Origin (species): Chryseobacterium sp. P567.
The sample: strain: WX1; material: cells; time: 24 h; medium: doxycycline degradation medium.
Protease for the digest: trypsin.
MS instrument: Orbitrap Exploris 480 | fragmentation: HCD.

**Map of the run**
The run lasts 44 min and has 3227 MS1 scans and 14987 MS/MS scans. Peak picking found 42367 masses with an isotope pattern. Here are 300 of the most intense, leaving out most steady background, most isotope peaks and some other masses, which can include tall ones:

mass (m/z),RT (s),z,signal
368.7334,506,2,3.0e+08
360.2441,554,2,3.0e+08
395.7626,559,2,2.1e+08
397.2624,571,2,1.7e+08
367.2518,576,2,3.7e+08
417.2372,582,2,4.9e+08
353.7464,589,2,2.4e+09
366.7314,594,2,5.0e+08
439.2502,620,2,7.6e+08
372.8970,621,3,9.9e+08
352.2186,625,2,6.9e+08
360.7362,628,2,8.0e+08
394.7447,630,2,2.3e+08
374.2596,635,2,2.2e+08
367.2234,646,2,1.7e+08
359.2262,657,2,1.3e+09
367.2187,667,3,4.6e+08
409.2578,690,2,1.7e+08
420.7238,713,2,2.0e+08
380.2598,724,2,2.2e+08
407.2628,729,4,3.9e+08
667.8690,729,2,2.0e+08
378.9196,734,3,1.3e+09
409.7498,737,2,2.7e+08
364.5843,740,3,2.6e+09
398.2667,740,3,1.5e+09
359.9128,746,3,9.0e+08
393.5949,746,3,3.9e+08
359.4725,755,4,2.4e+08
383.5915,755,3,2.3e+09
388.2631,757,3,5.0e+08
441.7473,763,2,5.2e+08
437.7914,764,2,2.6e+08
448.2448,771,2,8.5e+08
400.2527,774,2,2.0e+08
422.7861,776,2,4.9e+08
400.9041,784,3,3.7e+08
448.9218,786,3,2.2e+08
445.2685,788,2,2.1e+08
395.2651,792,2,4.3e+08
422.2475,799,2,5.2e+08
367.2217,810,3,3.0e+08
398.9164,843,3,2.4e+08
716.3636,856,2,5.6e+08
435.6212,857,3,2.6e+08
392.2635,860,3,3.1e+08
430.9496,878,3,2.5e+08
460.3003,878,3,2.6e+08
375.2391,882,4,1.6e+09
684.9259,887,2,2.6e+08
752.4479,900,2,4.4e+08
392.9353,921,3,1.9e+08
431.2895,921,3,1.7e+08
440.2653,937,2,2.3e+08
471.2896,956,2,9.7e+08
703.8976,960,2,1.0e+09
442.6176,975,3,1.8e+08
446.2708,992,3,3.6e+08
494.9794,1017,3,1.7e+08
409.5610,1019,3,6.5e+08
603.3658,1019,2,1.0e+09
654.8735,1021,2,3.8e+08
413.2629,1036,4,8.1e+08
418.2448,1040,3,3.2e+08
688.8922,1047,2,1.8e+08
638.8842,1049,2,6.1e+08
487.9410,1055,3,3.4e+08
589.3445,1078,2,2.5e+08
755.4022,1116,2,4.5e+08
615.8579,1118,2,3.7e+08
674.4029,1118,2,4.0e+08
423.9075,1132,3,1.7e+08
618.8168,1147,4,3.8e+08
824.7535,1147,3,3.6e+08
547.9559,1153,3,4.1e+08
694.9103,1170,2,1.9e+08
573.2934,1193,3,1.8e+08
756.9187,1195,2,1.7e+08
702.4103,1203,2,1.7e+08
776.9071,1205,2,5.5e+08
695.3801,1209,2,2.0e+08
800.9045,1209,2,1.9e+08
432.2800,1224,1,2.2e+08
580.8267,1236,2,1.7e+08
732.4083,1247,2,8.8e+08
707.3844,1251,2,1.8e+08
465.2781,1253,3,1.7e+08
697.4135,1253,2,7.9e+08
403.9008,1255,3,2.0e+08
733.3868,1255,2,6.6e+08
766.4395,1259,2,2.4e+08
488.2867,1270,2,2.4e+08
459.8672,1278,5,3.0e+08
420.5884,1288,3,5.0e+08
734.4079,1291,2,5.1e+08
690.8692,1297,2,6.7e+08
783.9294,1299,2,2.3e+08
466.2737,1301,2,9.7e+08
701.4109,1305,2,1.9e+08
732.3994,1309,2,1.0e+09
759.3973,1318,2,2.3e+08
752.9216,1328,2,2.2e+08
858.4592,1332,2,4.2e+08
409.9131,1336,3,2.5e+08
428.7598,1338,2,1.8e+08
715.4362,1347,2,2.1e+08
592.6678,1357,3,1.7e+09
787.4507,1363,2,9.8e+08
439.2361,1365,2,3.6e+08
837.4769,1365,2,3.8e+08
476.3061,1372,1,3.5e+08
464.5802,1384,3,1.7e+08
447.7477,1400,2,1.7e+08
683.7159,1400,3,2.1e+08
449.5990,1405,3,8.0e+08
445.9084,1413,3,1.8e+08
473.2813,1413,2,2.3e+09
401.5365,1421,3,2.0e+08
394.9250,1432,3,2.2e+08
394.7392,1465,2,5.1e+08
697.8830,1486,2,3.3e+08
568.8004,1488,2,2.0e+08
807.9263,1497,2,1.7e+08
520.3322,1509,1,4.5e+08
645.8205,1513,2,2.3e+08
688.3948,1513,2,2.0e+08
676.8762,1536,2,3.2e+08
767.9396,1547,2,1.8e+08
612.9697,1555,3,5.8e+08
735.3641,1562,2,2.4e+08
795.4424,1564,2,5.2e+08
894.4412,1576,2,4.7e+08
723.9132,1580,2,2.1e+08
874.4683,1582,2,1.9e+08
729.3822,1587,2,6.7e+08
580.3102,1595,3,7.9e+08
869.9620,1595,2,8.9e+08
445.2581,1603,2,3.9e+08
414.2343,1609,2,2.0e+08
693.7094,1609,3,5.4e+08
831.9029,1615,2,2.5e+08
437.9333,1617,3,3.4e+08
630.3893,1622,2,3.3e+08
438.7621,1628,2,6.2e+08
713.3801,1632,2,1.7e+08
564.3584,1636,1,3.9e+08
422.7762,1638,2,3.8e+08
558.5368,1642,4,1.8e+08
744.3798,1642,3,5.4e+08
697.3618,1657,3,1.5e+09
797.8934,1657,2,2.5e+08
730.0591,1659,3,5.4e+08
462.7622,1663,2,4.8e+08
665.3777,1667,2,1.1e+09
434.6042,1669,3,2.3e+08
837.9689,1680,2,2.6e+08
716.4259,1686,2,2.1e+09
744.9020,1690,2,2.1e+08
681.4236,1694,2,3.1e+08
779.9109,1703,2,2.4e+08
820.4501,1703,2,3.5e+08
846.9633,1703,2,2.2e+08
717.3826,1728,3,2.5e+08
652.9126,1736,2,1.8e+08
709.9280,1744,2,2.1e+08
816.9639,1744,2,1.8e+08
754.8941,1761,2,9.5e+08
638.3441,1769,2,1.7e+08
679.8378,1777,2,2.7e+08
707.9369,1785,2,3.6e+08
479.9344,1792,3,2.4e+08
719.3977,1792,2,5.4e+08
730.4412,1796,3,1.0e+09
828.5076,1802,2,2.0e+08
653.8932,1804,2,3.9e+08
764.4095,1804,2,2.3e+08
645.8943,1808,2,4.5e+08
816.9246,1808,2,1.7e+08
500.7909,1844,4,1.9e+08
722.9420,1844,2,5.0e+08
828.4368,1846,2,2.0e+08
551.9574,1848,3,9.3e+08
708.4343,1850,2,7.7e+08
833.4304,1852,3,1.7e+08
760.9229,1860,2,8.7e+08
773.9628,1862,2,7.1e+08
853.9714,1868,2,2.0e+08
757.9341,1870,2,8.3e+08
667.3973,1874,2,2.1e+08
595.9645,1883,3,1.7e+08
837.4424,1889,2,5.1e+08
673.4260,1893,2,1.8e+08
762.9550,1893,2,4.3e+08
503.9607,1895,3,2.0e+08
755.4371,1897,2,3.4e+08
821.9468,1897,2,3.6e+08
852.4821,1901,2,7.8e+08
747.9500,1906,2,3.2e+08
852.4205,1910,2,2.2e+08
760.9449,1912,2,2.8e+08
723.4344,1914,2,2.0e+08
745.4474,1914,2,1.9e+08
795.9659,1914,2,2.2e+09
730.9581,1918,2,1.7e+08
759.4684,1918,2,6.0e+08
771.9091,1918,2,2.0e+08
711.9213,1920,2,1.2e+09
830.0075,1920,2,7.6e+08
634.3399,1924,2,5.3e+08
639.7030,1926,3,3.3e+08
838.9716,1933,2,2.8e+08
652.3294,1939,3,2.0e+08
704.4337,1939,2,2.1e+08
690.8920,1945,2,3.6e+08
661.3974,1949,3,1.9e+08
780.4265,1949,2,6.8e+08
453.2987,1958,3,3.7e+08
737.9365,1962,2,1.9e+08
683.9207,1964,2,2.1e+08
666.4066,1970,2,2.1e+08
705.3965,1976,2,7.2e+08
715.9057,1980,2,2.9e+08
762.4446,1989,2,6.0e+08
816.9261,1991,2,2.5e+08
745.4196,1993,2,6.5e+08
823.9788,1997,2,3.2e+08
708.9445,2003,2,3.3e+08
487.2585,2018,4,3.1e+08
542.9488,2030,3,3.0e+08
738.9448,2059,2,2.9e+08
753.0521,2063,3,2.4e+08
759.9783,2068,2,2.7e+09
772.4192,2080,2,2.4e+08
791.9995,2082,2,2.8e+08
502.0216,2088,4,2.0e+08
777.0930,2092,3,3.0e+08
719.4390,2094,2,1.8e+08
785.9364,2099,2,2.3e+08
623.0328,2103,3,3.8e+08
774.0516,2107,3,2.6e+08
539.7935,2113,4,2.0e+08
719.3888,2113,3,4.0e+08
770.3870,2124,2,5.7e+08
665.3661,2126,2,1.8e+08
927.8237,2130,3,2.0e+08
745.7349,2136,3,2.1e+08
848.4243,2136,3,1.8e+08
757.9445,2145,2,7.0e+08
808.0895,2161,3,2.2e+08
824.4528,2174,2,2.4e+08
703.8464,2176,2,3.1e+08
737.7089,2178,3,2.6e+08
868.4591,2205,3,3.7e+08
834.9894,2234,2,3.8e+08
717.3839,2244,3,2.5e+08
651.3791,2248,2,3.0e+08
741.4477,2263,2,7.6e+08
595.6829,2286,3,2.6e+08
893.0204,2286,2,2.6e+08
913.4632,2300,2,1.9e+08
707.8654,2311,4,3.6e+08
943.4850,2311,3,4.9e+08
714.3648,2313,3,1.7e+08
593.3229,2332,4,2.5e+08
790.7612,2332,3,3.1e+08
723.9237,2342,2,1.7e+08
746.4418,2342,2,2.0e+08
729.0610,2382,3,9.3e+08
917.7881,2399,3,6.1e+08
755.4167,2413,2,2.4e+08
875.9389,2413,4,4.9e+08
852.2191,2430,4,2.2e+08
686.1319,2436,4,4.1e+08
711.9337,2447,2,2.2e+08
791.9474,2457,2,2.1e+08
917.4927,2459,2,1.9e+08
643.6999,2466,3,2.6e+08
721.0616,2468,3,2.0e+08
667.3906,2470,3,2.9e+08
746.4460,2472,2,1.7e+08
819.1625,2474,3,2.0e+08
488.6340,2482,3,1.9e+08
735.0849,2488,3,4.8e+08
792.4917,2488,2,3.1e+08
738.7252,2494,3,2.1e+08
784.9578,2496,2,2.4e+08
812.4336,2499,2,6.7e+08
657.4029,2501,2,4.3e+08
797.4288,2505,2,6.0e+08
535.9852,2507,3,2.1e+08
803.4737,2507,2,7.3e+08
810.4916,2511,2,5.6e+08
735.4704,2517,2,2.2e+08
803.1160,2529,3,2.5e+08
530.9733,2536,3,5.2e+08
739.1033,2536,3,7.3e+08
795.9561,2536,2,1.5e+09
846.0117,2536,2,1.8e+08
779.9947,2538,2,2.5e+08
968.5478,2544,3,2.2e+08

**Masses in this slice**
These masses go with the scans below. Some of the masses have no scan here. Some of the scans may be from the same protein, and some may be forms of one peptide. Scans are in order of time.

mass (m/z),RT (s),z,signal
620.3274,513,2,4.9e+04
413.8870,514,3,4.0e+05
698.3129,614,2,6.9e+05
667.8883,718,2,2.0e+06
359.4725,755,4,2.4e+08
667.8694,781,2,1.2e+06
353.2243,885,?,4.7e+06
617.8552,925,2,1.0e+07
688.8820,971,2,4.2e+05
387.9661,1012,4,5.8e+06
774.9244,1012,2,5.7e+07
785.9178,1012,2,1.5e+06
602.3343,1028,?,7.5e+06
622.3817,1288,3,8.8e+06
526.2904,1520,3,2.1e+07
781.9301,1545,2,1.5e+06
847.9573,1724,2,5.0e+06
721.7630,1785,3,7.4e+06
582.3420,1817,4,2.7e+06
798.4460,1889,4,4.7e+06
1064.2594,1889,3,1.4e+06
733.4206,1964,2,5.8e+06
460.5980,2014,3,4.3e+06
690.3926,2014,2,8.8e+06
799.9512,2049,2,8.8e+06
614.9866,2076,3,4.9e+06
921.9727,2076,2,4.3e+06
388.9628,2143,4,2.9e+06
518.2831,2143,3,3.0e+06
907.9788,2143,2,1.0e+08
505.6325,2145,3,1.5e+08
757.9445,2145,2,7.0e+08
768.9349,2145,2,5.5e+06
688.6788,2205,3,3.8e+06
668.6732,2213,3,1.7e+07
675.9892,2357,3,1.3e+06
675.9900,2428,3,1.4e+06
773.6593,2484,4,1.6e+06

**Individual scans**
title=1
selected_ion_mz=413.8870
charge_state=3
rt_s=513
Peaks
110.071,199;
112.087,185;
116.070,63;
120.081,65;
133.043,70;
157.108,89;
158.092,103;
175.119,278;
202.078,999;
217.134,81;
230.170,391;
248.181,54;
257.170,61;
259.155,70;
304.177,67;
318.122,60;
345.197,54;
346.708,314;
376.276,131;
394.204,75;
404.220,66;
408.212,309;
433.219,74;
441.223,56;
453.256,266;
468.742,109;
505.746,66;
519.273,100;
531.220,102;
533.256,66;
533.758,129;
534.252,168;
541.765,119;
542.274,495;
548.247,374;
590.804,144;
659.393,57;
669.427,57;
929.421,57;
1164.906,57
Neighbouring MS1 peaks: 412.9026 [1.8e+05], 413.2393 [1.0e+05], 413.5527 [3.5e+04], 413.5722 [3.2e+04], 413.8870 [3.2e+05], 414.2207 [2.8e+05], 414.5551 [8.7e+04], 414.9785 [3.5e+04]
Proposed peptide: RFEDK[+229.1629]C[+57.0215]R
Estimated probability: 0.99
Protein: Pyruvate dehydrogenase E1 component subunit alpha (pdhA, A0A411DTJ5, Chryseobacterium indologenes)
Assigned peaks: y1 175.119; y3 2+ 346.708; y4 2+ 404.220; y5 2+ 468.742; y6 2+ 542.274; b2 304.177; b3 433.219; b4 548.247; b5 2+ 453.256; y1-H2O 157.108; y1-NH3 158.092; y2-NH3 318.122; y6-NH3 2+ 533.758; b4-NH3 531.220; prec-NH3 3+ 408.212; Imm-R-NH3 112.087; Imm-F 120.081; Imm-C(cam) 133.043; cleaved tag 230.170

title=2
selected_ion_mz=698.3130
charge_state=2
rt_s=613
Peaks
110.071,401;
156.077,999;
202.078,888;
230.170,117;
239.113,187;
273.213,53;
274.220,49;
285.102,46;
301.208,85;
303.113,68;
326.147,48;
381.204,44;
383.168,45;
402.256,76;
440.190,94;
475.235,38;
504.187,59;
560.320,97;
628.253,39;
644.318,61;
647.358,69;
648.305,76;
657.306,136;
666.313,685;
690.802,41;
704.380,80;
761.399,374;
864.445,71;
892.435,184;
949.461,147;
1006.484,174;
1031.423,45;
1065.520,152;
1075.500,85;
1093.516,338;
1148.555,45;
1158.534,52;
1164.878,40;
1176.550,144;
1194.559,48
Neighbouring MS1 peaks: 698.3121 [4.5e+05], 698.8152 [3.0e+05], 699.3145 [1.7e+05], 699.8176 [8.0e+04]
Proposed peptide: [+229.1629]-ATGTSGGMGGSM[+15.9949]H
Estimated probability: 0.99
Protein: Pyruvate dehydrogenase E1 component subunit alpha (pdhA, A0A411DTJ5, Chryseobacterium indologenes)
Assigned peaks: y1 156.077; y2 303.113; y5 504.187; b1 301.208; b2 402.256; b4 560.320; b5 647.358; b6 704.380; b7 761.399; b8 892.435; b9 949.461; b10 1006.484; b11 1093.516; y2-CH4SO 239.113; y2-H2O 285.102; y3-CH4SO 326.147; y4-CH4SO 383.168; y5-CH4SO 440.190; y7-CH4SO 628.253; y12-CH4SO 1031.423; b11-H2O 1075.500; b12-CH4SO 1176.550; a1 273.213; a8 864.445; a11 1065.520; prec-CH4SO 2+ 666.313; Imm-H 110.071; cleaved tag 230.170

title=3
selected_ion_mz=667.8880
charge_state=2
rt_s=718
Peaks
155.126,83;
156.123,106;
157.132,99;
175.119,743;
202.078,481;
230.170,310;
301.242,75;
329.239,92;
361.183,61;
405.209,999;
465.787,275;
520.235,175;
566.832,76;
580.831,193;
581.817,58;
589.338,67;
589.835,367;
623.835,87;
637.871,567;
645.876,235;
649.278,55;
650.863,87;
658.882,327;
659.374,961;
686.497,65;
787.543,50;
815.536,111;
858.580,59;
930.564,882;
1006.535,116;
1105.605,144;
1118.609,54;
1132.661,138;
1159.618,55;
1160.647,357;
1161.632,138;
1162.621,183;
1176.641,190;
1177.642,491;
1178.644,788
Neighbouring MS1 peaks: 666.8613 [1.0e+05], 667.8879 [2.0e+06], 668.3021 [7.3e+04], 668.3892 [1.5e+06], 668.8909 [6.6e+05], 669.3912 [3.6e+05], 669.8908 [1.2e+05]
Proposed peptide: [+229.1629]-VK[+229.1629]EDTER
Estimated probability: 0.60
Protein: Cytochrome C (EU348_05735, A0A411DK48, Chryseobacterium indologenes), if the peptide is right
Assigned peaks: y1 175.119; y3 405.209; y4 520.235; y5 649.278; y6 1006.535; b1 329.239; b2 686.497; b3 815.536; b4 930.564; b4 2+ 465.787; b6 1160.647; b6 2+ 580.831; a1 301.242; a3 787.543; a6 1132.661; prec-H2O 2+ 658.882; prec-NH3 2+ 659.374; cleaved tag 230.170

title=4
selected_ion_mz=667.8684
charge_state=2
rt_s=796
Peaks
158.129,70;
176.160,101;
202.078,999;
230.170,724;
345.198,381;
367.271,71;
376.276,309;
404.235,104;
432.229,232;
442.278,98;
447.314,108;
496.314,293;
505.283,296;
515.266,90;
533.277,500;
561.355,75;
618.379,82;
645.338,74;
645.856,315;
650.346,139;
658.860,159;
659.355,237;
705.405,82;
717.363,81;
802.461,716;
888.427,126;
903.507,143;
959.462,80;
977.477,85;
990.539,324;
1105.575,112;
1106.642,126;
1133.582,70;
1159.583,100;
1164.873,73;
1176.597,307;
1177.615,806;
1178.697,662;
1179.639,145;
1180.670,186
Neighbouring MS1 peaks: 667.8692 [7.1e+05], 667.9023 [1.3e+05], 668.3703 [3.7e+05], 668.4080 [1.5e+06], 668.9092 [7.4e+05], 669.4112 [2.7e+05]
Proposed peptide: [+229.1629]-DSTPSGNAK[+229.1629]
Estimated probability: 0.99
Protein: Large ribosomal subunit protein uL14 (rplN, A0A1Z3W7C2, Chryseobacterium indologenes)
Assigned peaks: y1 376.276; y2 447.314; y3 561.355; y4 618.379; y5 705.405; y6 802.461; y7 903.507; y8 990.539; b1 345.198; b2 432.229; b3 533.277; b5 717.363; b7 888.427; b8 959.462; b3-H2O 515.266; a2 404.235; a3 505.283; prec-H2O 2+ 658.860; prec-NH3 2+ 659.355; cleaved tag 230.170

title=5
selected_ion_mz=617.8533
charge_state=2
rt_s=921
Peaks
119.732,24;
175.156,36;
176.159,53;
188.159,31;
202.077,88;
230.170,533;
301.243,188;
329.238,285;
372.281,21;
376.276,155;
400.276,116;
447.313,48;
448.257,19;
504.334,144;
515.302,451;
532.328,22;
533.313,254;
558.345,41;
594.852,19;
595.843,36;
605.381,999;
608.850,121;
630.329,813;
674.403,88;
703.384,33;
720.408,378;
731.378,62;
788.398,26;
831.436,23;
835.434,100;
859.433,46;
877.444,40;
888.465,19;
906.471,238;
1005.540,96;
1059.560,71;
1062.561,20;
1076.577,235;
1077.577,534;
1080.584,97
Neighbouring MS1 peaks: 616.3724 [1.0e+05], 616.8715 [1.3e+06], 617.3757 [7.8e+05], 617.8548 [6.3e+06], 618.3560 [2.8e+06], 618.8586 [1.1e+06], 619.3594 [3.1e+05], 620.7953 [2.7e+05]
Proposed peptide: [+229.1629]-VADN[+0.9840]TGAK[+229.1629]
Estimated probability: 0.99
Protein: Large ribosomal subunit protein uL14 (rplN, A0A1Z3W7C2, Chryseobacterium indologenes)
Assigned peaks: y1 376.276; y2 447.313; y3 504.334; y4 605.381; y5 720.408; y6 835.434; y7 906.471; b1 329.238; b2 400.276; b3 515.302; b4 630.329; b5 731.378; b6 788.398; b7 859.433; y5-NH3 703.384; y7-H2O 888.465; a1 301.243; a2 372.281; a7 831.436; prec-H2O 2+ 608.850; cleaved tag 230.170

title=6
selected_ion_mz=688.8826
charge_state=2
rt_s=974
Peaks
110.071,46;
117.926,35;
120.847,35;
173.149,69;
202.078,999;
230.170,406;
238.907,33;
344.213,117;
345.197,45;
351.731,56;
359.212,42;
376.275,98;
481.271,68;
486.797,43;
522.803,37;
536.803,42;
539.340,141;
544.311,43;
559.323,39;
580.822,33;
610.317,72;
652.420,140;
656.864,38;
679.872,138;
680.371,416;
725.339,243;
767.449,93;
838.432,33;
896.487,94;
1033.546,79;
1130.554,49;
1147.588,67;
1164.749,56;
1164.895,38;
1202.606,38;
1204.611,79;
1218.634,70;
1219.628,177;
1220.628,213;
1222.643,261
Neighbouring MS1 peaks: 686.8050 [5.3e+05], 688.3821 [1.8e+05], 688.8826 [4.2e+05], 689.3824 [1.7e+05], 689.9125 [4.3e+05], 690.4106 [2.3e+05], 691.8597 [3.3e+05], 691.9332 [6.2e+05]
Proposed peptide: [+229.1629]-NHEDIYK[+229.1629]
Estimated probability: 0.99
Protein: Pyruvate dehydrogenase E1 component subunit alpha (pdhA, A0A411DTJ5, Chryseobacterium indologenes)
Assigned peaks: y1 376.275; y2 539.340; y3 652.420; y4 767.449; y5 896.487; y6 1033.546; b1 344.213; b2 481.271; b3 610.317; b4 725.339; b5 838.432; prec-H2O 2+ 679.872; prec-NH3 2+ 680.371; Imm-H 110.071; cleaved tag 230.170

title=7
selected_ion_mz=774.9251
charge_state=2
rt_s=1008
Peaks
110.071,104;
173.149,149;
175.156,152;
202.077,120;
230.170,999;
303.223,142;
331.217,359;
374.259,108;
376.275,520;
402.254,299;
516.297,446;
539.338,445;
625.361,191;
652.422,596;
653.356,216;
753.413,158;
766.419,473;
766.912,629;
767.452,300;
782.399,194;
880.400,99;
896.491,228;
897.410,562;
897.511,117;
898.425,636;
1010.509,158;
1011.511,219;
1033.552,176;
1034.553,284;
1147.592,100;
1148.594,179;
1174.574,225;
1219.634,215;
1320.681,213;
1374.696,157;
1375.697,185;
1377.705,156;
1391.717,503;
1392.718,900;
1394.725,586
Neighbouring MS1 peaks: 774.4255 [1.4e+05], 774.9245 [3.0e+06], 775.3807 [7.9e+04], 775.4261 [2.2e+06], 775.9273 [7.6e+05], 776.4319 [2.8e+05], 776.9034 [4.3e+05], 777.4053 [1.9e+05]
Against scan 6, this peptide measures about 172.09 Da heavier. The peaks in common include that scan's y1, y2, y3, y4, y5 and y6. Moved by the same mass: scan 6's b1 to 516.297 (b3 here), b2 to 653.356 (b4 here), b3 to 782.399 (b5 here), b5 to 1010.509 (b7 here).
Proposed peptide: [+229.1629]-TANHEDIYK[+229.1629]
Estimated probability: 0.99
Protein: Pyruvate dehydrogenase E1 component subunit alpha (pdhA, A0A411DTJ5, Chryseobacterium indologenes)
Assigned peaks: y1 376.275; y2 539.338; y3 652.422; y4 767.452; y5 896.491; y6 1033.552; y7 1147.592; b1 331.217; b2 402.254; b3 516.297; b4 653.356; b5 782.399; b7 1010.509; b6-NH3 880.400; a1 303.223; a2 374.259; a4 625.361; Imm-H 110.071; cleaved tag 230.170

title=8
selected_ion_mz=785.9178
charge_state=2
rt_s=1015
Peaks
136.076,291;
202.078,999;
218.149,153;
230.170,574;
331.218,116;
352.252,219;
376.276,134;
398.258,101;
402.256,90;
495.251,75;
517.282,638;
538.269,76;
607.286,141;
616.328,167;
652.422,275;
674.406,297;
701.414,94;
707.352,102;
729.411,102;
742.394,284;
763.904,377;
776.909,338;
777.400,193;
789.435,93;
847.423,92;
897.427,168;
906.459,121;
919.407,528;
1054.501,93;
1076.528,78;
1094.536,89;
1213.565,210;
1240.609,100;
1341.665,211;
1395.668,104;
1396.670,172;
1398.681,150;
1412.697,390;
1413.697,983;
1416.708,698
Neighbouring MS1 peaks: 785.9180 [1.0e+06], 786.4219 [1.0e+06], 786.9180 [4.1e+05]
Against scan 7, the neutral mass is about 21.99 Da heavier. Shared peaks include scan 7's b1, b2, y1 and y3. Moved by the same mass: scan 7's y4 to 789.435.
Proposed peptide: [+229.1629]-TANHEDIYK[+229.1629] and a sodium ion in place of a proton (+21.982 Da), position not fixed by the fragments
Estimated probability: 0.90
Protein: Pyruvate dehydrogenase E1 component subunit alpha (pdhA, A0A411DTJ5, Chryseobacterium indologenes)
Assigned peaks: y1 376.276; y3 652.422; y4 789.435; y8 1240.609; b1 331.218; b2 402.256; b6 919.407; prec-H2O 2+ 776.909; prec-NH3 2+ 777.400; Imm-Y 136.076; cleaved tag 230.170

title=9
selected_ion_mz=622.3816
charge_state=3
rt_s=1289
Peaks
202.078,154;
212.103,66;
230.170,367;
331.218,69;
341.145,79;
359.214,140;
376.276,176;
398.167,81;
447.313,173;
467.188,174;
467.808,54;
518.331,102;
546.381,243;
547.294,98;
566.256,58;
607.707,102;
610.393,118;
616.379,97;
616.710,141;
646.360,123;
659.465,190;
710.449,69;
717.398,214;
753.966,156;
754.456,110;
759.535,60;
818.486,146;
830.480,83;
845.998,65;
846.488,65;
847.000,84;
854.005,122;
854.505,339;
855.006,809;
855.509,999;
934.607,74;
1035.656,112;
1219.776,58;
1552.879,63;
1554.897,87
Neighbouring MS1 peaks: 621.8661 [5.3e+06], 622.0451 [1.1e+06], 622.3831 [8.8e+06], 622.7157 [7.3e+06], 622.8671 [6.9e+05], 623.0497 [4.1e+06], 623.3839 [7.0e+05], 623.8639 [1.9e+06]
Proposed peptide: [+229.1629]-ESTVAITSNK[+229.1629]K[+229.1629]
Estimated probability: 0.99
Protein: C-type lysozyme inhibitor domain-containing protein (EU348_12140, A0A411DNH0, Chryseobacterium indologenes)
Assigned peaks: y1 376.276; y4 934.607; y4 2+ 467.808; y5 1035.656; y5 2+ 518.331; y7 1219.776; y7 2+ 610.393; y9 2+ 710.449; y10 2+ 753.966; b1 359.214; b3 547.294; b4 646.360; b5 717.398; b6 830.480; a1 331.218; prec-H2O 3+ 616.379; prec-NH3 3+ 616.710; cleaved tag 230.170

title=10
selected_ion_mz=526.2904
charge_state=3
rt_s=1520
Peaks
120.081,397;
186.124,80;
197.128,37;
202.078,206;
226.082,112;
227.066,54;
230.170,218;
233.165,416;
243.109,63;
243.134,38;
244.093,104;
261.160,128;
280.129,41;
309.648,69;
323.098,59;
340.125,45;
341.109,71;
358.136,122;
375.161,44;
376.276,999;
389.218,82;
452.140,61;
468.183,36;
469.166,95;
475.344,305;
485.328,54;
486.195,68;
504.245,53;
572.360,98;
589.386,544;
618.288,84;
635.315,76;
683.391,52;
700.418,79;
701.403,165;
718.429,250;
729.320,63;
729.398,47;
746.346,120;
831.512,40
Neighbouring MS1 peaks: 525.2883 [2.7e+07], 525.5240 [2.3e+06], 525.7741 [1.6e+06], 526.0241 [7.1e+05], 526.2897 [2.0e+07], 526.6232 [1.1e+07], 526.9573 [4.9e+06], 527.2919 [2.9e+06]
Proposed peptide: FIQDNQLENVK[+229.1629]
Estimated probability: 0.99
Protein: Glucokinase (EU348_16205, A0A411DQJ4, Chryseobacterium indologenes)
Assigned peaks: y1 376.276; y2 475.344; y3 589.386; y4 718.429; y5 831.512; b2 261.160; b3 389.218; b4 504.245; b5 618.288; b6 746.346; y3-NH3 572.360; y4-H2O 700.418; y4-NH3 701.403; b6-NH3 729.320; a2 233.165; internal-NQ 243.109; internal-LE 243.134; internal-QD 244.093; internal-QDN 358.136; internal-QDNQ 486.195; Imm-F 120.081; cleaved tag 230.170

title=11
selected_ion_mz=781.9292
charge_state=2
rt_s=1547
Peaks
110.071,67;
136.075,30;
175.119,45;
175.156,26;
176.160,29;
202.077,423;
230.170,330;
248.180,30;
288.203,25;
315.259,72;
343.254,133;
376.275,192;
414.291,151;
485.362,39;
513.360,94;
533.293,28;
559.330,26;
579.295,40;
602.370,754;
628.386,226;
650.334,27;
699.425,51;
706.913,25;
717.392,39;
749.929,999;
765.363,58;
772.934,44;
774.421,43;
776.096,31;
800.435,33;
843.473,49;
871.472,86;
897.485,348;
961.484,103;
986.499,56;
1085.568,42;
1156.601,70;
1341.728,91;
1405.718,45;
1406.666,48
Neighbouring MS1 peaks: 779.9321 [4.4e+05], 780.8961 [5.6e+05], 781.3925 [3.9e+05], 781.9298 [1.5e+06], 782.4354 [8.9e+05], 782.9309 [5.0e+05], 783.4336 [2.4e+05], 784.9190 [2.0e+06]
Proposed peptide: [+229.1629]-LAVDAM[+15.9949]DPEK[+229.1629]
Estimated probability: 0.99
Protein: Pyruvate dehydrogenase E1 component subunit alpha (pdhA, A0A411DTJ5, Chryseobacterium indologenes)
Assigned peaks: y1 376.275; y3 602.370; y4 717.392; b1 343.254; b2 414.291; b3 513.360; b4 628.386; b5 699.425; b7 961.484; y5-CH4SO 800.435; y6-CH4SO 871.472; y7-CH4SO 986.499; y8-CH4SO 1085.568; y9-CH4SO 1156.601; b7-CH4SO 897.485; a1 315.259; a3 485.362; prec-CH4SO 2+ 749.929; cleaved tag 230.170

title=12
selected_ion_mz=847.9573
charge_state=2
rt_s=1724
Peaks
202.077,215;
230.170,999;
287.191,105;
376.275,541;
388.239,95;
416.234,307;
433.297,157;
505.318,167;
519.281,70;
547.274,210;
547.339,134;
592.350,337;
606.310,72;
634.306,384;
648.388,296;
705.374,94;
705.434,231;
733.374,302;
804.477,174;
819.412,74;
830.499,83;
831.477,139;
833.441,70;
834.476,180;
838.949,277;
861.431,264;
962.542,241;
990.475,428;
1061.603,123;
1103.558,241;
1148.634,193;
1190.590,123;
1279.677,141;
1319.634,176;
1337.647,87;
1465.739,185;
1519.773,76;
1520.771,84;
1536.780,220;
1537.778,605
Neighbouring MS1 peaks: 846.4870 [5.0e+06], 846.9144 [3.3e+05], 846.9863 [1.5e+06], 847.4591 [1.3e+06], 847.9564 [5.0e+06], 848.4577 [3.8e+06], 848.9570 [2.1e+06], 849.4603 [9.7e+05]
Proposed peptide: [+229.1629]-GEMSVQELSEK[+229.1629]
Estimated probability: 0.99
Protein: AraC family transcriptional regulator (EU348_20395, A0A411DSP7, Chryseobacterium indologenes)
Assigned peaks: y1 376.275; y2 505.318; y3 592.350; y4 705.434; y5 834.476; y6 962.542; y7 1061.603; y8 1148.634; y9 1279.677; b1 287.191; b2 416.234; b3 547.274; b4 634.306; b5 733.374; b6 861.431; b7 990.475; b8 1103.558; b9 1190.590; b10 1319.634; a2 388.239; a3 519.281; a4 606.310; a5 705.374; a6 833.441; prec-H2O 2+ 838.949; cleaved tag 230.170

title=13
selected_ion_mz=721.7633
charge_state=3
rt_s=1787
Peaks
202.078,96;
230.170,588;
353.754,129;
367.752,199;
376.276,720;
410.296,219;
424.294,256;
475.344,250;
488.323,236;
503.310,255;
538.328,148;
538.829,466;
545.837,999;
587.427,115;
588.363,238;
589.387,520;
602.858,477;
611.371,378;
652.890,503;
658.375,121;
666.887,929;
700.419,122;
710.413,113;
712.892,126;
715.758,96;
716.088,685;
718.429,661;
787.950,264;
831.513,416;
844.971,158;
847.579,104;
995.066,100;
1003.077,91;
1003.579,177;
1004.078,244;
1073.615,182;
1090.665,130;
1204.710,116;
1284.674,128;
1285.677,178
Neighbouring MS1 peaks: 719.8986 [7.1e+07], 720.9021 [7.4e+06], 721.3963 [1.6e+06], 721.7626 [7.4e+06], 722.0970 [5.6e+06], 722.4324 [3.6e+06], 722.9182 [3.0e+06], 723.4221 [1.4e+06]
Against scan 10, the neutral mass is about 586.42 Da heavier. The peaks in common include that scan's y1, y2, y3, y4 and y5. Shifted by that mass: that scan's b2 to 847.579 (b3 here), b4 to 1090.665 (b5 here), b5 to 1204.710 (b6 here).
Proposed peptide: [+229.1629]-K[+229.1629]FIQDNQLENVK[+229.1629]
Estimated probability: 0.99
Protein: Glucokinase (EU348_16205, A0A411DQJ4, Chryseobacterium indologenes)
Assigned peaks: y1 376.276; y2 475.344; y3 589.387; y4 718.429; y5 831.513; y7 1073.615; b1 587.427; b2 2+ 367.752; b3 847.579; b3 2+ 424.294; b4 2+ 488.323; b5 1090.665; b5 2+ 545.837; b6 1204.710; b6 2+ 602.858; b7 2+ 666.887; b9 2+ 787.950; b10 2+ 844.971; y4-H2O 700.419; b7-NH3 2+ 658.375; prec-H2O 3+ 715.758; prec-NH3 3+ 716.088; cleaved tag 230.170

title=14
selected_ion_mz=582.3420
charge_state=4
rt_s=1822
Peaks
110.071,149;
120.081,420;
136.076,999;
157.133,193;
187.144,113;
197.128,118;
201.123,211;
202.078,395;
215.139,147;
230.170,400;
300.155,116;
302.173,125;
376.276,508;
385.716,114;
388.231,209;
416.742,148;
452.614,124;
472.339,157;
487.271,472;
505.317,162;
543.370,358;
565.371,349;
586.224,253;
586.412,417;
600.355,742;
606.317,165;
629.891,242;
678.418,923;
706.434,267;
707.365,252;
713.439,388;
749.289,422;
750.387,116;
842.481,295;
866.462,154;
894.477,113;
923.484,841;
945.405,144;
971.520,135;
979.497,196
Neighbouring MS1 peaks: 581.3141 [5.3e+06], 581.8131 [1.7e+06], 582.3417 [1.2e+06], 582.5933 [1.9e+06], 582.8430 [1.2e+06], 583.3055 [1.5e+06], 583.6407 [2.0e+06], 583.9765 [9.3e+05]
Proposed peptide: [+229.1629]-GAEILEEPEGEK[+229.1629]PIK[+229.1629]
Estimated probability: 0.99
Protein: Nuclease SbcCD subunit D (sbcD, A0A411DPD3, Chryseobacterium indologenes)
Assigned peaks: y1 376.276; y3 586.412; y4 2+ 472.339; y6 2+ 565.371; y7 2+ 629.891; y8 2+ 678.418; y8 3+ 452.614; b3 487.271; b4 600.355; b5 713.439; b6 842.481; b7 971.520; cleaved tag 230.170

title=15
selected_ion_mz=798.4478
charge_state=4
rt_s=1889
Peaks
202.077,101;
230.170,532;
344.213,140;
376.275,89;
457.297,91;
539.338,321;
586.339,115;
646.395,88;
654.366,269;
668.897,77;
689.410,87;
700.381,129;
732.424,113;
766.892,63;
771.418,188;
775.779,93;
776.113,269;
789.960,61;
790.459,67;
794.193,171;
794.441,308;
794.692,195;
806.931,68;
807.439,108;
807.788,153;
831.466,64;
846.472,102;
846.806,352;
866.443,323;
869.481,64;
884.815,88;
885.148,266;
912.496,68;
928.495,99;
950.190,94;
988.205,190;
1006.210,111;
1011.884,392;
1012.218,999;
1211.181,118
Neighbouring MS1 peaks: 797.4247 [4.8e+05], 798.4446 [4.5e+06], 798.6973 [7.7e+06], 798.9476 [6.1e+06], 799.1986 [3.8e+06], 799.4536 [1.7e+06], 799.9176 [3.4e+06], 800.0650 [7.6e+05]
Proposed peptide: [+229.1629]-NLENAPEEEK[+229.1629]IELK[+229.1629]PDDYK[+229.1629]
Estimated probability: 0.99
Protein: Uncharacterized protein (EU348_12460, A0A411DNK4, Chryseobacterium indologenes)
Assigned peaks: y1 376.275; y2 539.338; y3 654.366; y5 866.443; y7 2+ 668.897; y9 2+ 789.960; b1 344.213; b2 457.297; b3 586.339; b4 700.381; b5 771.418; b10 2+ 806.931; b14 3+ 775.779; b16 3+ 846.472; b17 3+ 884.815; prec-NH3 4+ 794.193; cleaved tag 230.170; y9 2+ isotope 790.459; prec-NH3 4+ isotope 794.441; prec-NH3 4+ 2nd isotope 794.692; b10 2+ isotope 807.439; b17 3+ isotope 885.148

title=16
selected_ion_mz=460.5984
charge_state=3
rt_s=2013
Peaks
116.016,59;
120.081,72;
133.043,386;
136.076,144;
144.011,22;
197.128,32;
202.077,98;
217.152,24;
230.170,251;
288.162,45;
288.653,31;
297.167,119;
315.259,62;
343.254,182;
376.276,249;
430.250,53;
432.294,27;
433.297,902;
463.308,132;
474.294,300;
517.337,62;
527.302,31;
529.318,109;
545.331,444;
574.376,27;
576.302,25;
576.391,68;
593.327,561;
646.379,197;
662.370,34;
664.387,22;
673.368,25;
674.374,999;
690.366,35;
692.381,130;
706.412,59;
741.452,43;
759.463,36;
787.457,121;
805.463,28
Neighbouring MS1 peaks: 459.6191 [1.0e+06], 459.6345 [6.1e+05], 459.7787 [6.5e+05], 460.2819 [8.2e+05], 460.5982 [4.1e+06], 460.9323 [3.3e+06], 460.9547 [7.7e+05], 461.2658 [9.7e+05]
Proposed peptide: [+229.1629]-IMAELC[+57.0215]GK[+229.1629]
Estimated probability: 0.99
Protein: Pyruvate dehydrogenase E1 component subunit alpha (pdhA, A0A411DTJ5, Chryseobacterium indologenes)
Assigned peaks: y1 376.276; y2 433.297; y2 2+ 217.152; y3 593.327; y3 2+ 297.167; y4 706.412; b1 343.254; b2 474.294; b3 545.331; b4 674.374; b5 787.457; y3-NH3 576.302; y3-NH3 2+ 288.653; a1 315.259; a3 517.337; a4 646.379; a5 759.463; Imm-C(cam) 133.043; cleaved tag 230.170

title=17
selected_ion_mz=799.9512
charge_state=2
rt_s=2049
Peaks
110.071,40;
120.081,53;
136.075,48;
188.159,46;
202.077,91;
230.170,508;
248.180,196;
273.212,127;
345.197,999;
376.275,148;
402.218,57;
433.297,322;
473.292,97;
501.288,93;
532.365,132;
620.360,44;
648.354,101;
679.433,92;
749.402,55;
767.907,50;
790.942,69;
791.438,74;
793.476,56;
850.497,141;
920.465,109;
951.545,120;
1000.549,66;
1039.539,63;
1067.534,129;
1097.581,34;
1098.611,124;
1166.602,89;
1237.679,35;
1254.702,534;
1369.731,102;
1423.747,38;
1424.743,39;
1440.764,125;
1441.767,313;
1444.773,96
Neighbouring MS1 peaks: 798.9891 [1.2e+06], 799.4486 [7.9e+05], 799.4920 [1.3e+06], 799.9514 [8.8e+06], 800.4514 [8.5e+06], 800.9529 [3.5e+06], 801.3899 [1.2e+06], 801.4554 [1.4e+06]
Proposed peptide: [+229.1629]-N[+0.9840]GVFTGNFVGK[+229.1629]
Estimated probability: 0.99
Protein: HAD-superfamily subfamily IB hydrolase, TIGR01490 (CRDW_37520, A0A1N7NB29, Chryseobacterium gambrini)
Assigned peaks: y1 376.275; y2 433.297; y3 532.365; y4 679.433; y5 793.476; y6 850.497; y7 951.545; y8 1098.611; y10 1254.702; b1 345.197; b2 402.218; b3 501.288; b4 648.354; b5 749.402; b7 920.465; b8 1067.534; b9 1166.602; y10-NH3 1237.679; a3 473.292; a4 620.360; a8 1039.539; prec-H2O 2+ 790.942; prec-NH3 2+ 791.438; Imm-F 120.081; cleaved tag 230.170

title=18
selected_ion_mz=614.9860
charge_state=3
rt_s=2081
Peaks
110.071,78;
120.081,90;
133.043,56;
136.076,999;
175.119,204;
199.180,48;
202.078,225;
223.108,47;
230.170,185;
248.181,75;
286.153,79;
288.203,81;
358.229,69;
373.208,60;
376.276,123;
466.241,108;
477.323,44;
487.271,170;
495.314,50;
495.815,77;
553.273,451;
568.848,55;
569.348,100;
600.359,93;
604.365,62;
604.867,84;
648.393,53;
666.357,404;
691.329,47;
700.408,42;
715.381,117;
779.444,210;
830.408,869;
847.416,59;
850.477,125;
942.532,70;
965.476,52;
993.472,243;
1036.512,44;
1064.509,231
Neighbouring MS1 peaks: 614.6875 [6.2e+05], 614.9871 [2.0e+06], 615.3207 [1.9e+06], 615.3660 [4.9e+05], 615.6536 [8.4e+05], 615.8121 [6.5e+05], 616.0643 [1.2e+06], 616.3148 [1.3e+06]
Proposed peptide: [+229.1629]-QELDDYALLSYQR
Estimated probability: 0.99
Protein: acetyl-CoA C-acetyltransferase (EU348_21695, A0A411DTL6, Chryseobacterium indologenes)
Assigned peaks: y1 175.119; y3 466.241; y4 553.273; y5 666.357; y6 779.444; y7 850.477; b1 358.229; b2 487.271; b3 600.359; b4 715.381; b5 830.408; b6 993.472; b7 1064.509; y2-NH3 286.153; a6 965.476; a7 1036.512; Imm-Y 136.076; cleaved tag 230.170

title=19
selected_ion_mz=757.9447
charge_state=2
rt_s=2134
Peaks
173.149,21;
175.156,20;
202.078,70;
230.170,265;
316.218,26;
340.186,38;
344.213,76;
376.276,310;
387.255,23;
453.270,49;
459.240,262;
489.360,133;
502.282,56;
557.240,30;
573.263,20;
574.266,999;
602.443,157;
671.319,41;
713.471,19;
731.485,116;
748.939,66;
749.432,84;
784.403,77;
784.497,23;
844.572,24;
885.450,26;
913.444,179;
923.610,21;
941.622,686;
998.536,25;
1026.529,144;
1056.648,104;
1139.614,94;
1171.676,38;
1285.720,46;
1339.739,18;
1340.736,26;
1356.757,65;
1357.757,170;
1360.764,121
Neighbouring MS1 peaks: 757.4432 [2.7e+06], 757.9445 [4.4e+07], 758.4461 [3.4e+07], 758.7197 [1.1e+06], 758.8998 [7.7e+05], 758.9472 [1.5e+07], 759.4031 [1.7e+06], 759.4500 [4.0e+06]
Proposed peptide: [+229.1629]-NDDPIELIK[+229.1629]
Estimated probability: 0.99
Protein: Pyruvate dehydrogenase E1 component subunit alpha (pdhA, A0A411DTJ5, Chryseobacterium indologenes)
Assigned peaks: y1 376.276; y2 489.360; y3 602.443; y4 731.485; y5 844.572; y6 941.622; y7 1056.648; y8 1171.676; b1 344.213; b2 459.240; b3 574.266; b4 671.319; b5 784.403; b6 913.444; b7 1026.529; b8 1139.614; y4-H2O 713.471; y6-H2O 923.610; b3-NH3 557.240; a1 316.218; a6 885.450; a7 998.536; prec-H2O 2+ 748.939; prec-NH3 2+ 749.432; internal-PIE 340.186; internal-PIEL 453.270; cleaved tag 230.170

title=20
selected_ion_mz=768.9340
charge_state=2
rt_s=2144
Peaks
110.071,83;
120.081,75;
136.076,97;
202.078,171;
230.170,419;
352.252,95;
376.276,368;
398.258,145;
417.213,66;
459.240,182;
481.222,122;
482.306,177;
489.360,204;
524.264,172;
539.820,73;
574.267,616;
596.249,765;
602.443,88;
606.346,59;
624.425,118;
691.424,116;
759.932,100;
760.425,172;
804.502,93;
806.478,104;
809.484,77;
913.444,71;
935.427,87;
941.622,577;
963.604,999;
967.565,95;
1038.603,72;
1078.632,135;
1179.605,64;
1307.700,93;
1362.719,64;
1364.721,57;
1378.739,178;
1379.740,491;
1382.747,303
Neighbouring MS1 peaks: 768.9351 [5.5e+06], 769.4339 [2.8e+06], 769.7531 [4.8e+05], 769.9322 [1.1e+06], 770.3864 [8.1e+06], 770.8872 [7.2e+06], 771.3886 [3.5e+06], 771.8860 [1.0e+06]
Compared with scan 19, the neutral mass is about 21.98 Da heavier. The peaks in common include scan 19's b2, b3, y1, y2 and y3. Shifted by that mass: scan 19's b6 to 935.427, y6 to 963.604, y7 to 1078.632.
Proposed peptide: [+229.1629]-NDDPIELIK[+229.1629], carrying a sodium ion in place of a proton (+21.982 Da) at an undetermined site
Estimated probability: 0.90
Protein: Pyruvate dehydrogenase E1 component subunit alpha (pdhA, A0A411DTJ5, Chryseobacterium indologenes)
Assigned peaks: y1 376.276; y2 489.360; y3 602.443; y6 963.604; y6 2+ 482.306; y7 1078.632; y7 2+ 539.820; b2 459.240; b3 574.267; b6 935.427; prec-H2O 2+ 759.932; prec-NH3 2+ 760.425; cleaved tag 230.170

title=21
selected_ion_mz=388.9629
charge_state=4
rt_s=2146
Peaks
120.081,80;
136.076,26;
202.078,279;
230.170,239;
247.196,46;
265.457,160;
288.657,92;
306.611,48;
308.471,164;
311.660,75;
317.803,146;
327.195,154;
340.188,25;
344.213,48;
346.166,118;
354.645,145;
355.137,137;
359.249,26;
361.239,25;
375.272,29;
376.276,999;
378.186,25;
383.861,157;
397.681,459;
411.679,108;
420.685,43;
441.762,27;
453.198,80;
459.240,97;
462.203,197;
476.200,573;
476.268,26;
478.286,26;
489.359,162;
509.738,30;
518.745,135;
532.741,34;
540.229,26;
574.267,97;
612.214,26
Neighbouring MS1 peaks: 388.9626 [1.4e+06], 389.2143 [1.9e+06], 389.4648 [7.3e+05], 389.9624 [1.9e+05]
Compared with scan 19, this peptide measures about 37.95 Da heavier. Shared peaks include that scan's b1, b2, y1 and y2. Shifted by that mass: scan 19's b3 to 612.214.
Proposed peptide: [+229.1629]-NDDPIELIK[+229.1629] plus a calcium ion in place of two protons (+37.947 Da), site not determined
Estimated probability: 0.90
Protein: Pyruvate dehydrogenase E1 component subunit alpha (pdhA, A0A411DTJ5, Chryseobacterium indologenes)
Assigned peaks: y1 376.276; y2 489.359; b1 344.213; b2 459.240; b3 612.214; y1-NH3 359.249; internal-PIE 340.188; cleaved tag 230.170

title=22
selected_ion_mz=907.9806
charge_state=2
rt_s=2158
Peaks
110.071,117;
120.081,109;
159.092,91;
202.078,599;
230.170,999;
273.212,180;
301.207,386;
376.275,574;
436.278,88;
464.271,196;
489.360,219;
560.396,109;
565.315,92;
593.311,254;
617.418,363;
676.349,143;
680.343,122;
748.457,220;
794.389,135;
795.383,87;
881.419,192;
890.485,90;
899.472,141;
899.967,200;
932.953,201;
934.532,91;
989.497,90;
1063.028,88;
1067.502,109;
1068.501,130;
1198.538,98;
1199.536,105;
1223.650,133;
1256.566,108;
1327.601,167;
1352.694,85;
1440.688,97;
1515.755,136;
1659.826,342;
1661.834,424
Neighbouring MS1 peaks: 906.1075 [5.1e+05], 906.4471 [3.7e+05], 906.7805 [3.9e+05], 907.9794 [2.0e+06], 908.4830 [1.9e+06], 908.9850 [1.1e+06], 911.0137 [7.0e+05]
Proposed peptide: [+229.1629]-AYESNSWMGALK[+229.1629]
Estimated probability: 0.99
Protein: T9SS type A sorting domain-containing protein (EU348_21700, A0A411DTB4, Chryseobacterium indologenes)
Assigned peaks: y1 376.275; y2 489.360; y3 560.396; y4 617.418; y5 748.457; y6 934.532; y10 2+ 676.349; b1 301.207; b2 464.271; b3 593.311; b4 680.343; b5 794.389; b6 881.419; b7 1067.502; b8 1198.538; a1 273.212; a2 436.278; a3 565.315; prec-NH3 2+ 899.472; Imm-W 159.092; cleaved tag 230.170; prec-NH3 2+ isotope 899.967; b7 isotope 1068.501; b8 isotope 1199.536

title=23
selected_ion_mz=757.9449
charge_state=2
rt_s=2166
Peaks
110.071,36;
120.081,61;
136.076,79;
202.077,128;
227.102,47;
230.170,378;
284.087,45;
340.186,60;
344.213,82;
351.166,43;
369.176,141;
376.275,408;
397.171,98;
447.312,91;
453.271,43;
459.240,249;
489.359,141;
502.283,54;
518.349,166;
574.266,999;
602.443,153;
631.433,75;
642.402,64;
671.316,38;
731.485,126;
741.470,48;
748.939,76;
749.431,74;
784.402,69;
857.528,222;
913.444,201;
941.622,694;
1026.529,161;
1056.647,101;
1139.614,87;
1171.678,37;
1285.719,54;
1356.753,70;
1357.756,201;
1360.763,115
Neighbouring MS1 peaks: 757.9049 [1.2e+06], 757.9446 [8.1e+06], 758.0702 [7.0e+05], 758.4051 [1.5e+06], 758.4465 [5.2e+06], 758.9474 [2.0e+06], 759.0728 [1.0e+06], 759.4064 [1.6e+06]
Same precursor as scan 19. Recurring here: that scan's b8, y1, y2, y3, y4, y6, y7 and y8.
Proposed peptide: [+229.1629]-NDDPIELIK[+229.1629]
Estimated probability: 0.99
Protein: Pyruvate dehydrogenase E1 component subunit alpha (pdhA, A0A411DTJ5, Chryseobacterium indologenes)
Assigned peaks: y1 376.275; y2 489.359; y3 602.443; y4 731.485; y6 941.622; y7 1056.647; y8 1171.678; b1 344.213; b2 459.240; b3 574.266; b4 671.316; b5 784.402; b6 913.444; b7 1026.529; b8 1139.614; prec-H2O 2+ 748.939; prec-NH3 2+ 749.431; internal-PIE 340.186; internal-PIEL 453.271; cleaved tag 230.170

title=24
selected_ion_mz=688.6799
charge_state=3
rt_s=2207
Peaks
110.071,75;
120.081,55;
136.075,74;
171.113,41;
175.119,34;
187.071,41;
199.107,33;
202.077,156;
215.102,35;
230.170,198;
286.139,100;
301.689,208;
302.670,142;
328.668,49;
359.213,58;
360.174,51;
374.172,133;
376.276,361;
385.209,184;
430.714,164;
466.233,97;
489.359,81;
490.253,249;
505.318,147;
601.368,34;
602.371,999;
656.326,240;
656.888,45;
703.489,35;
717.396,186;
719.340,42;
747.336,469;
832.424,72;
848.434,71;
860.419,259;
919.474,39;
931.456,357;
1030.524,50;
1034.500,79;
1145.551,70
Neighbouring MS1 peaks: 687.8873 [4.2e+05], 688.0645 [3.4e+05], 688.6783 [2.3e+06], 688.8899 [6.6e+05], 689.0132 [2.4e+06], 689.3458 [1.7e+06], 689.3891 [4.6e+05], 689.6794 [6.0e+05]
Against scan 11, this peptide measures about 501.17 Da heavier. The peaks in common include that scan's y1, y3 and y4.
Proposed peptide: [+229.1629]-EMPC[+57.0215]LAVDAMDPEK[+229.1629]
Estimated probability: 0.99
Protein: Pyruvate dehydrogenase E1 component subunit alpha (pdhA, A0A411DTJ5, Chryseobacterium indologenes)
Assigned peaks: y1 376.276; y2 505.318; y3 602.371; y3 2+ 301.689; y4 717.396; y5 848.434; y6 919.474; y7 1034.500; b1 359.213; b2 490.253; b4 747.336; b5 860.419; b6 931.456; b7 1030.524; b8 1145.551; a4 719.340; a5 832.424; internal-AV 171.113; internal-DA 187.071; internal-VD 215.102; internal-AVD 286.139; cleaved tag 230.170

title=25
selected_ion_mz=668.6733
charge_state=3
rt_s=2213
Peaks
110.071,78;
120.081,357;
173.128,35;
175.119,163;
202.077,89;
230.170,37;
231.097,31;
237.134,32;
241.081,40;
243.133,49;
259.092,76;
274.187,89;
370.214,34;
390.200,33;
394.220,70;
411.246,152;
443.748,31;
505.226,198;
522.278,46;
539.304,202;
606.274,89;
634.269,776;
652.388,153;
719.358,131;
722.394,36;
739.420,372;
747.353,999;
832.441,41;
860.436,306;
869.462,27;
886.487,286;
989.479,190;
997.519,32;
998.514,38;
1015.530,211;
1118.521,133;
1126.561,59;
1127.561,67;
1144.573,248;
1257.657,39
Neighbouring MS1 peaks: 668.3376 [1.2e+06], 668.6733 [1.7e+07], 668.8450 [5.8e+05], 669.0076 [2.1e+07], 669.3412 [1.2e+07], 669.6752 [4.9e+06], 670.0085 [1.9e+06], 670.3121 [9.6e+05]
Proposed peptide: [+229.1629]-C[+57.0215]DELIEEFSLQHVR
Estimated probability: 0.99
Protein: Lipopolysaccharide export system ATP-binding protein LptB (lptB, A0A411DJI5, Chryseobacterium indologenes)
Assigned peaks: y1 175.119; y2 274.187; y3 411.246; y4 539.304; y5 652.388; y6 739.420; y6 2+ 370.214; y7 886.487; y7 2+ 443.748; y8 1015.530; y9 1144.573; y10 1257.657; b1 390.200; b2 505.226; b3 634.269; b4 747.353; b5 860.436; b6 989.479; b7 1118.521; y3-NH3 394.220; y4-NH3 522.278; y6-NH3 722.394; y7-NH3 869.462; y8-H2O 997.519; y9-H2O 1126.561; a3 606.274; a4 719.358; a5 832.441; internal-EE-CO 231.097; internal-HV 237.134; internal-EE-H2O 241.081; internal-EL 243.133; internal-EE 259.092; Imm-H 110.071; Imm-F 120.081; cleaved tag 230.170; y8-H2O isotope 998.514; y9-H2O isotope 1127.561

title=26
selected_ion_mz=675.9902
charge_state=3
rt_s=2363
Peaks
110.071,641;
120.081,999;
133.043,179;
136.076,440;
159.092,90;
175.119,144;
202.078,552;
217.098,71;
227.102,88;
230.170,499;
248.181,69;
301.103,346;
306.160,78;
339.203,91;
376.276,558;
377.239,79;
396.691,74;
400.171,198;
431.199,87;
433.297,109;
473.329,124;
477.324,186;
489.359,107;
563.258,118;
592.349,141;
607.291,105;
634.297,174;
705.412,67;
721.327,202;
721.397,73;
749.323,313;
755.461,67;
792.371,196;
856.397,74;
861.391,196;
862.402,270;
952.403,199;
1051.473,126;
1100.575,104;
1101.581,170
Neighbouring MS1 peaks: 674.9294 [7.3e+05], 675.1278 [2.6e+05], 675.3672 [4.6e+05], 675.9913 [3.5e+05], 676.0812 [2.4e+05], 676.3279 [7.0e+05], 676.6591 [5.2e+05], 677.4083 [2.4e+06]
Proposed peptide: [+229.1629]-FDDNAC[+57.0215]VLLN[+0.9840]AAGEMR
Estimated probability: 0.99
Protein: Large ribosomal subunit protein uL14 (rplN, A0A1Z3W7C2, Chryseobacterium indologenes)
Assigned peaks: y1 175.119; y2 306.160; y5 563.258; y6 634.297; y7 749.323; y8 862.402; b1 377.239; b3 607.291; b4 721.327; b5 792.371; b6 952.403; b7 1051.473; Imm-F 120.081; Imm-C(cam) 133.043; cleaved tag 230.170

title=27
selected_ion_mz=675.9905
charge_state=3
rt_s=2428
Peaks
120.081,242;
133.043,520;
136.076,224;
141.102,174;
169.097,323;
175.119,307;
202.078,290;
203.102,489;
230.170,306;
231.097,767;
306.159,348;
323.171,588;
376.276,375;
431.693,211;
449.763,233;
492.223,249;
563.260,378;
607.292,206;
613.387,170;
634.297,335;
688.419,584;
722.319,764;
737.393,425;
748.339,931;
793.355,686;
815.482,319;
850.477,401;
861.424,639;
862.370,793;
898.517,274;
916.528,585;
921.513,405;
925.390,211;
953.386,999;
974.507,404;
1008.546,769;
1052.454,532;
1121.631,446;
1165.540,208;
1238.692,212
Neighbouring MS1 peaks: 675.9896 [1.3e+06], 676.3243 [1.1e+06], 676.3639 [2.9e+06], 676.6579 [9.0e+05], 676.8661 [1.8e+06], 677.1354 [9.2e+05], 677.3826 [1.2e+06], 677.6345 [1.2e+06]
Same precursor as scan 26. A modification may sit on another residue here, which would move the fragments between the two sites. The peaks in common include scan 26's b3, y1, y2, y5 and y6.
Proposed peptide: [+229.1629]-FDDN[+0.9840]AC[+57.0215]VLLNAAGEMR
Estimated probability: 0.99
Protein: Large ribosomal subunit protein uL14 (rplN, A0A1Z3W7C2, Chryseobacterium indologenes)
Assigned peaks: y1 175.119; y2 306.159; y4 492.223; y5 563.260; y6 634.297; y7 748.339; y8 861.424; y9 974.507; b3 607.292; b4 722.319; b5 793.355; b6 953.386; b7 1052.454; b8 1165.540; a6 925.390; Imm-F 120.081; Imm-C(cam) 133.043; cleaved tag 230.170

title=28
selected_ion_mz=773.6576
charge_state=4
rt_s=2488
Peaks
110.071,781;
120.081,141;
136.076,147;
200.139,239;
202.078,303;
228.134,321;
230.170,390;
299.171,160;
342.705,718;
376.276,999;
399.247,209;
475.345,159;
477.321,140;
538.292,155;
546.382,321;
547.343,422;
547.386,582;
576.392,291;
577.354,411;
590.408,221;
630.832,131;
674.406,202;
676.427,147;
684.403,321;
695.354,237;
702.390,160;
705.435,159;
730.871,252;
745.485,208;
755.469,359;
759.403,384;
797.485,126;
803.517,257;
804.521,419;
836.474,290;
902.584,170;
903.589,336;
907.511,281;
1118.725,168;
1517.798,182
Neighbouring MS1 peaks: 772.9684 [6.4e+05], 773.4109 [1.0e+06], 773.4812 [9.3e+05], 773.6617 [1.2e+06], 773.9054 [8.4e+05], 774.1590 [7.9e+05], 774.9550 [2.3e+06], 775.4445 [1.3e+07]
Proposed peptide: [+229.1629]-GFLHLYN[+0.9840]GQEAIPAGFTHAMDLTK[+229.1629] isolated at M+1
Estimated probability: 0.90
Protein: Pyruvate dehydrogenase E1 component subunit alpha (pdhA, A0A411DTJ5, Chryseobacterium indologenes)
Assigned peaks: y1 376.276; y2 477.321; y3 590.408; y4 705.435; y5 836.474; y6 907.511; y12 1517.798; y12 2+ 759.403; b3 547.343; b4 684.403; b4 2+ 342.705; b5 797.485; b5 2+ 399.247; b7 2+ 538.292; b9 2+ 630.832; b10 2+ 695.354; b11 2+ 730.871; Imm-H 110.071; Imm-F 120.081; Imm-Y 136.076; cleaved tag 230.170

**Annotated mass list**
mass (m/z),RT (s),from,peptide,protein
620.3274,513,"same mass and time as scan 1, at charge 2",RFEDK[+229.1629]C[+57.0215]R,pdhA
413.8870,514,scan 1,RFEDK[+229.1629]C[+57.0215]R,pdhA
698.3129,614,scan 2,[+229.1629]-ATGTSGGMGGSM[+15.9949]H,pdhA
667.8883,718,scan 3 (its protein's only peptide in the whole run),[+229.1629]-VK[+229.1629]EDTER (uncertain),"Cytochrome C (A0A411DK48), if the peptide is right (rests on one peptide)"
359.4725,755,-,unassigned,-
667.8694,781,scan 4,[+229.1629]-DSTPSGNAK[+229.1629],rplN
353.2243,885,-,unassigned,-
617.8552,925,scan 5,[+229.1629]-VADN[+0.9840]TGAK[+229.1629],rplN
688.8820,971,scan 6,[+229.1629]-NHEDIYK[+229.1629],pdhA
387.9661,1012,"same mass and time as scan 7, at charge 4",[+229.1629]-TANHEDIYK[+229.1629],pdhA
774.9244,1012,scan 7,[+229.1629]-TANHEDIYK[+229.1629],pdhA
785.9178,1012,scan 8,"[+229.1629]-TANHEDIYK[+229.1629] and a sodium ion in place of a proton (+21.982 Da), position not fixed by the fragments",pdhA
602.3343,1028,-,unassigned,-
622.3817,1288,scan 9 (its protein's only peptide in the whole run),[+229.1629]-ESTVAITSNK[+229.1629]K[+229.1629],C-type lysozyme inhibitor domain-containing protein (A0A411DNH0) (rests on one peptide)
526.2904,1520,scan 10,FIQDNQLENVK[+229.1629],Glucokinase (A0A411DQJ4)
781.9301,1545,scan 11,[+229.1629]-LAVDAM[+15.9949]DPEK[+229.1629],pdhA
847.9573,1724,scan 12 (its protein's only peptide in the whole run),[+229.1629]-GEMSVQELSEK[+229.1629],AraC family transcriptional regulator (A0A411DSP7) (rests on one peptide)
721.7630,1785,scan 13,[+229.1629]-K[+229.1629]FIQDNQLENVK[+229.1629],Glucokinase (A0A411DQJ4)
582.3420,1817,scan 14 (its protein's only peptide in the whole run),[+229.1629]-GAEILEEPEGEK[+229.1629]PIK[+229.1629],sbcD (rests on one peptide)
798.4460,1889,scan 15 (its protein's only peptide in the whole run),[+229.1629]-NLENAPEEEK[+229.1629]IELK[+229.1629]PDDYK[+229.1629],Uncharacterized protein (A0A411DNK4) (rests on one peptide)
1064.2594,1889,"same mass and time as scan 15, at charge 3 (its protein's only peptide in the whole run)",[+229.1629]-NLENAPEEEK[+229.1629]IELK[+229.1629]PDDYK[+229.1629],Uncharacterized protein (A0A411DNK4) (rests on one peptide)
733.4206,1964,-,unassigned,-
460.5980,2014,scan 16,[+229.1629]-IMAELC[+57.0215]GK[+229.1629],pdhA
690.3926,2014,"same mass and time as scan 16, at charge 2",[+229.1629]-IMAELC[+57.0215]GK[+229.1629],pdhA
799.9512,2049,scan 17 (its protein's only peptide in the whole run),[+229.1629]-N[+0.9840]GVFTGNFVGK[+229.1629],"HAD-superfamily subfamily IB hydrolase, TIGR01490 (A0A1N7NB29) (rests on one peptide)"
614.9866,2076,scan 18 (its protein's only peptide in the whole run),[+229.1629]-QELDDYALLSYQR,acetyl-CoA C-acetyltransferase (A0A411DTL6) (rests on one peptide)
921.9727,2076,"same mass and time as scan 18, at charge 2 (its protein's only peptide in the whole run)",[+229.1629]-QELDDYALLSYQR,acetyl-CoA C-acetyltransferase (A0A411DTL6) (rests on one peptide)
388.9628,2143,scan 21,[+229.1629]-NDDPIELIK[+229.1629] with a calcium ion in place of two protons (+37.947 Da); the site is not settled,pdhA
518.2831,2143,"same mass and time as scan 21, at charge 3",[+229.1629]-NDDPIELIK[+229.1629] with a calcium ion in place of two protons (+37.947 Da); the site is not settled,pdhA
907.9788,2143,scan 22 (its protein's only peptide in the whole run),[+229.1629]-AYESNSWMGALK[+229.1629],T9SS type A sorting domain-containing protein (A0A411DTB4) (rests on one peptide)
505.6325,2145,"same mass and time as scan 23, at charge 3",[+229.1629]-NDDPIELIK[+229.1629],pdhA
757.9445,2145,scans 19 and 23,[+229.1629]-NDDPIELIK[+229.1629],pdhA
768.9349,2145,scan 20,"[+229.1629]-NDDPIELIK[+229.1629] and a sodium ion in place of a proton (+21.982 Da), position not fixed by the fragments",pdhA
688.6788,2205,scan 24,[+229.1629]-EMPC[+57.0215]LAVDAMDPEK[+229.1629],pdhA
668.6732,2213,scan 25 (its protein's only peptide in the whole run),[+229.1629]-C[+57.0215]DELIEEFSLQHVR,lptB (rests on one peptide)
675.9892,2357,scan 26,[+229.1629]-FDDNAC[+57.0215]VLLN[+0.9840]AAGEMR,rplN
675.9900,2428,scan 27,[+229.1629]-FDDN[+0.9840]AC[+57.0215]VLLNAAGEMR,rplN
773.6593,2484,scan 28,[+229.1629]-GFLHLYN[+0.9840]GQEAIPAGFTHAMDLTK[+229.1629] isolated at M+1,pdhA

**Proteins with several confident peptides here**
- Scans 1, 2, 6, 7, 8, 11, 16, 19, 20, 21, 23, 24 and 28: 9 peptides of Pyruvate dehydrogenase E1 component subunit alpha (pdhA, A0A411DTJ5, Chryseobacterium indologenes). These scans cover residues 21-27, 37-60, 83-103, 187-195, 201-214 and 264-272 of its 333 residues.
- Scans 4, 5, 26 and 27: 3 peptides of Large ribosomal subunit protein uL14 (rplN, A0A1Z3W7C2, Chryseobacterium indologenes). These scans cover residues 10-17, 45-53 and 79-94 of its 122 residues.
- Scans 10 and 13: 2 peptides of Glucokinase (EU348_16205, A0A411DQJ4, Chryseobacterium indologenes). These scans cover residues 68-79 of its 349 residues.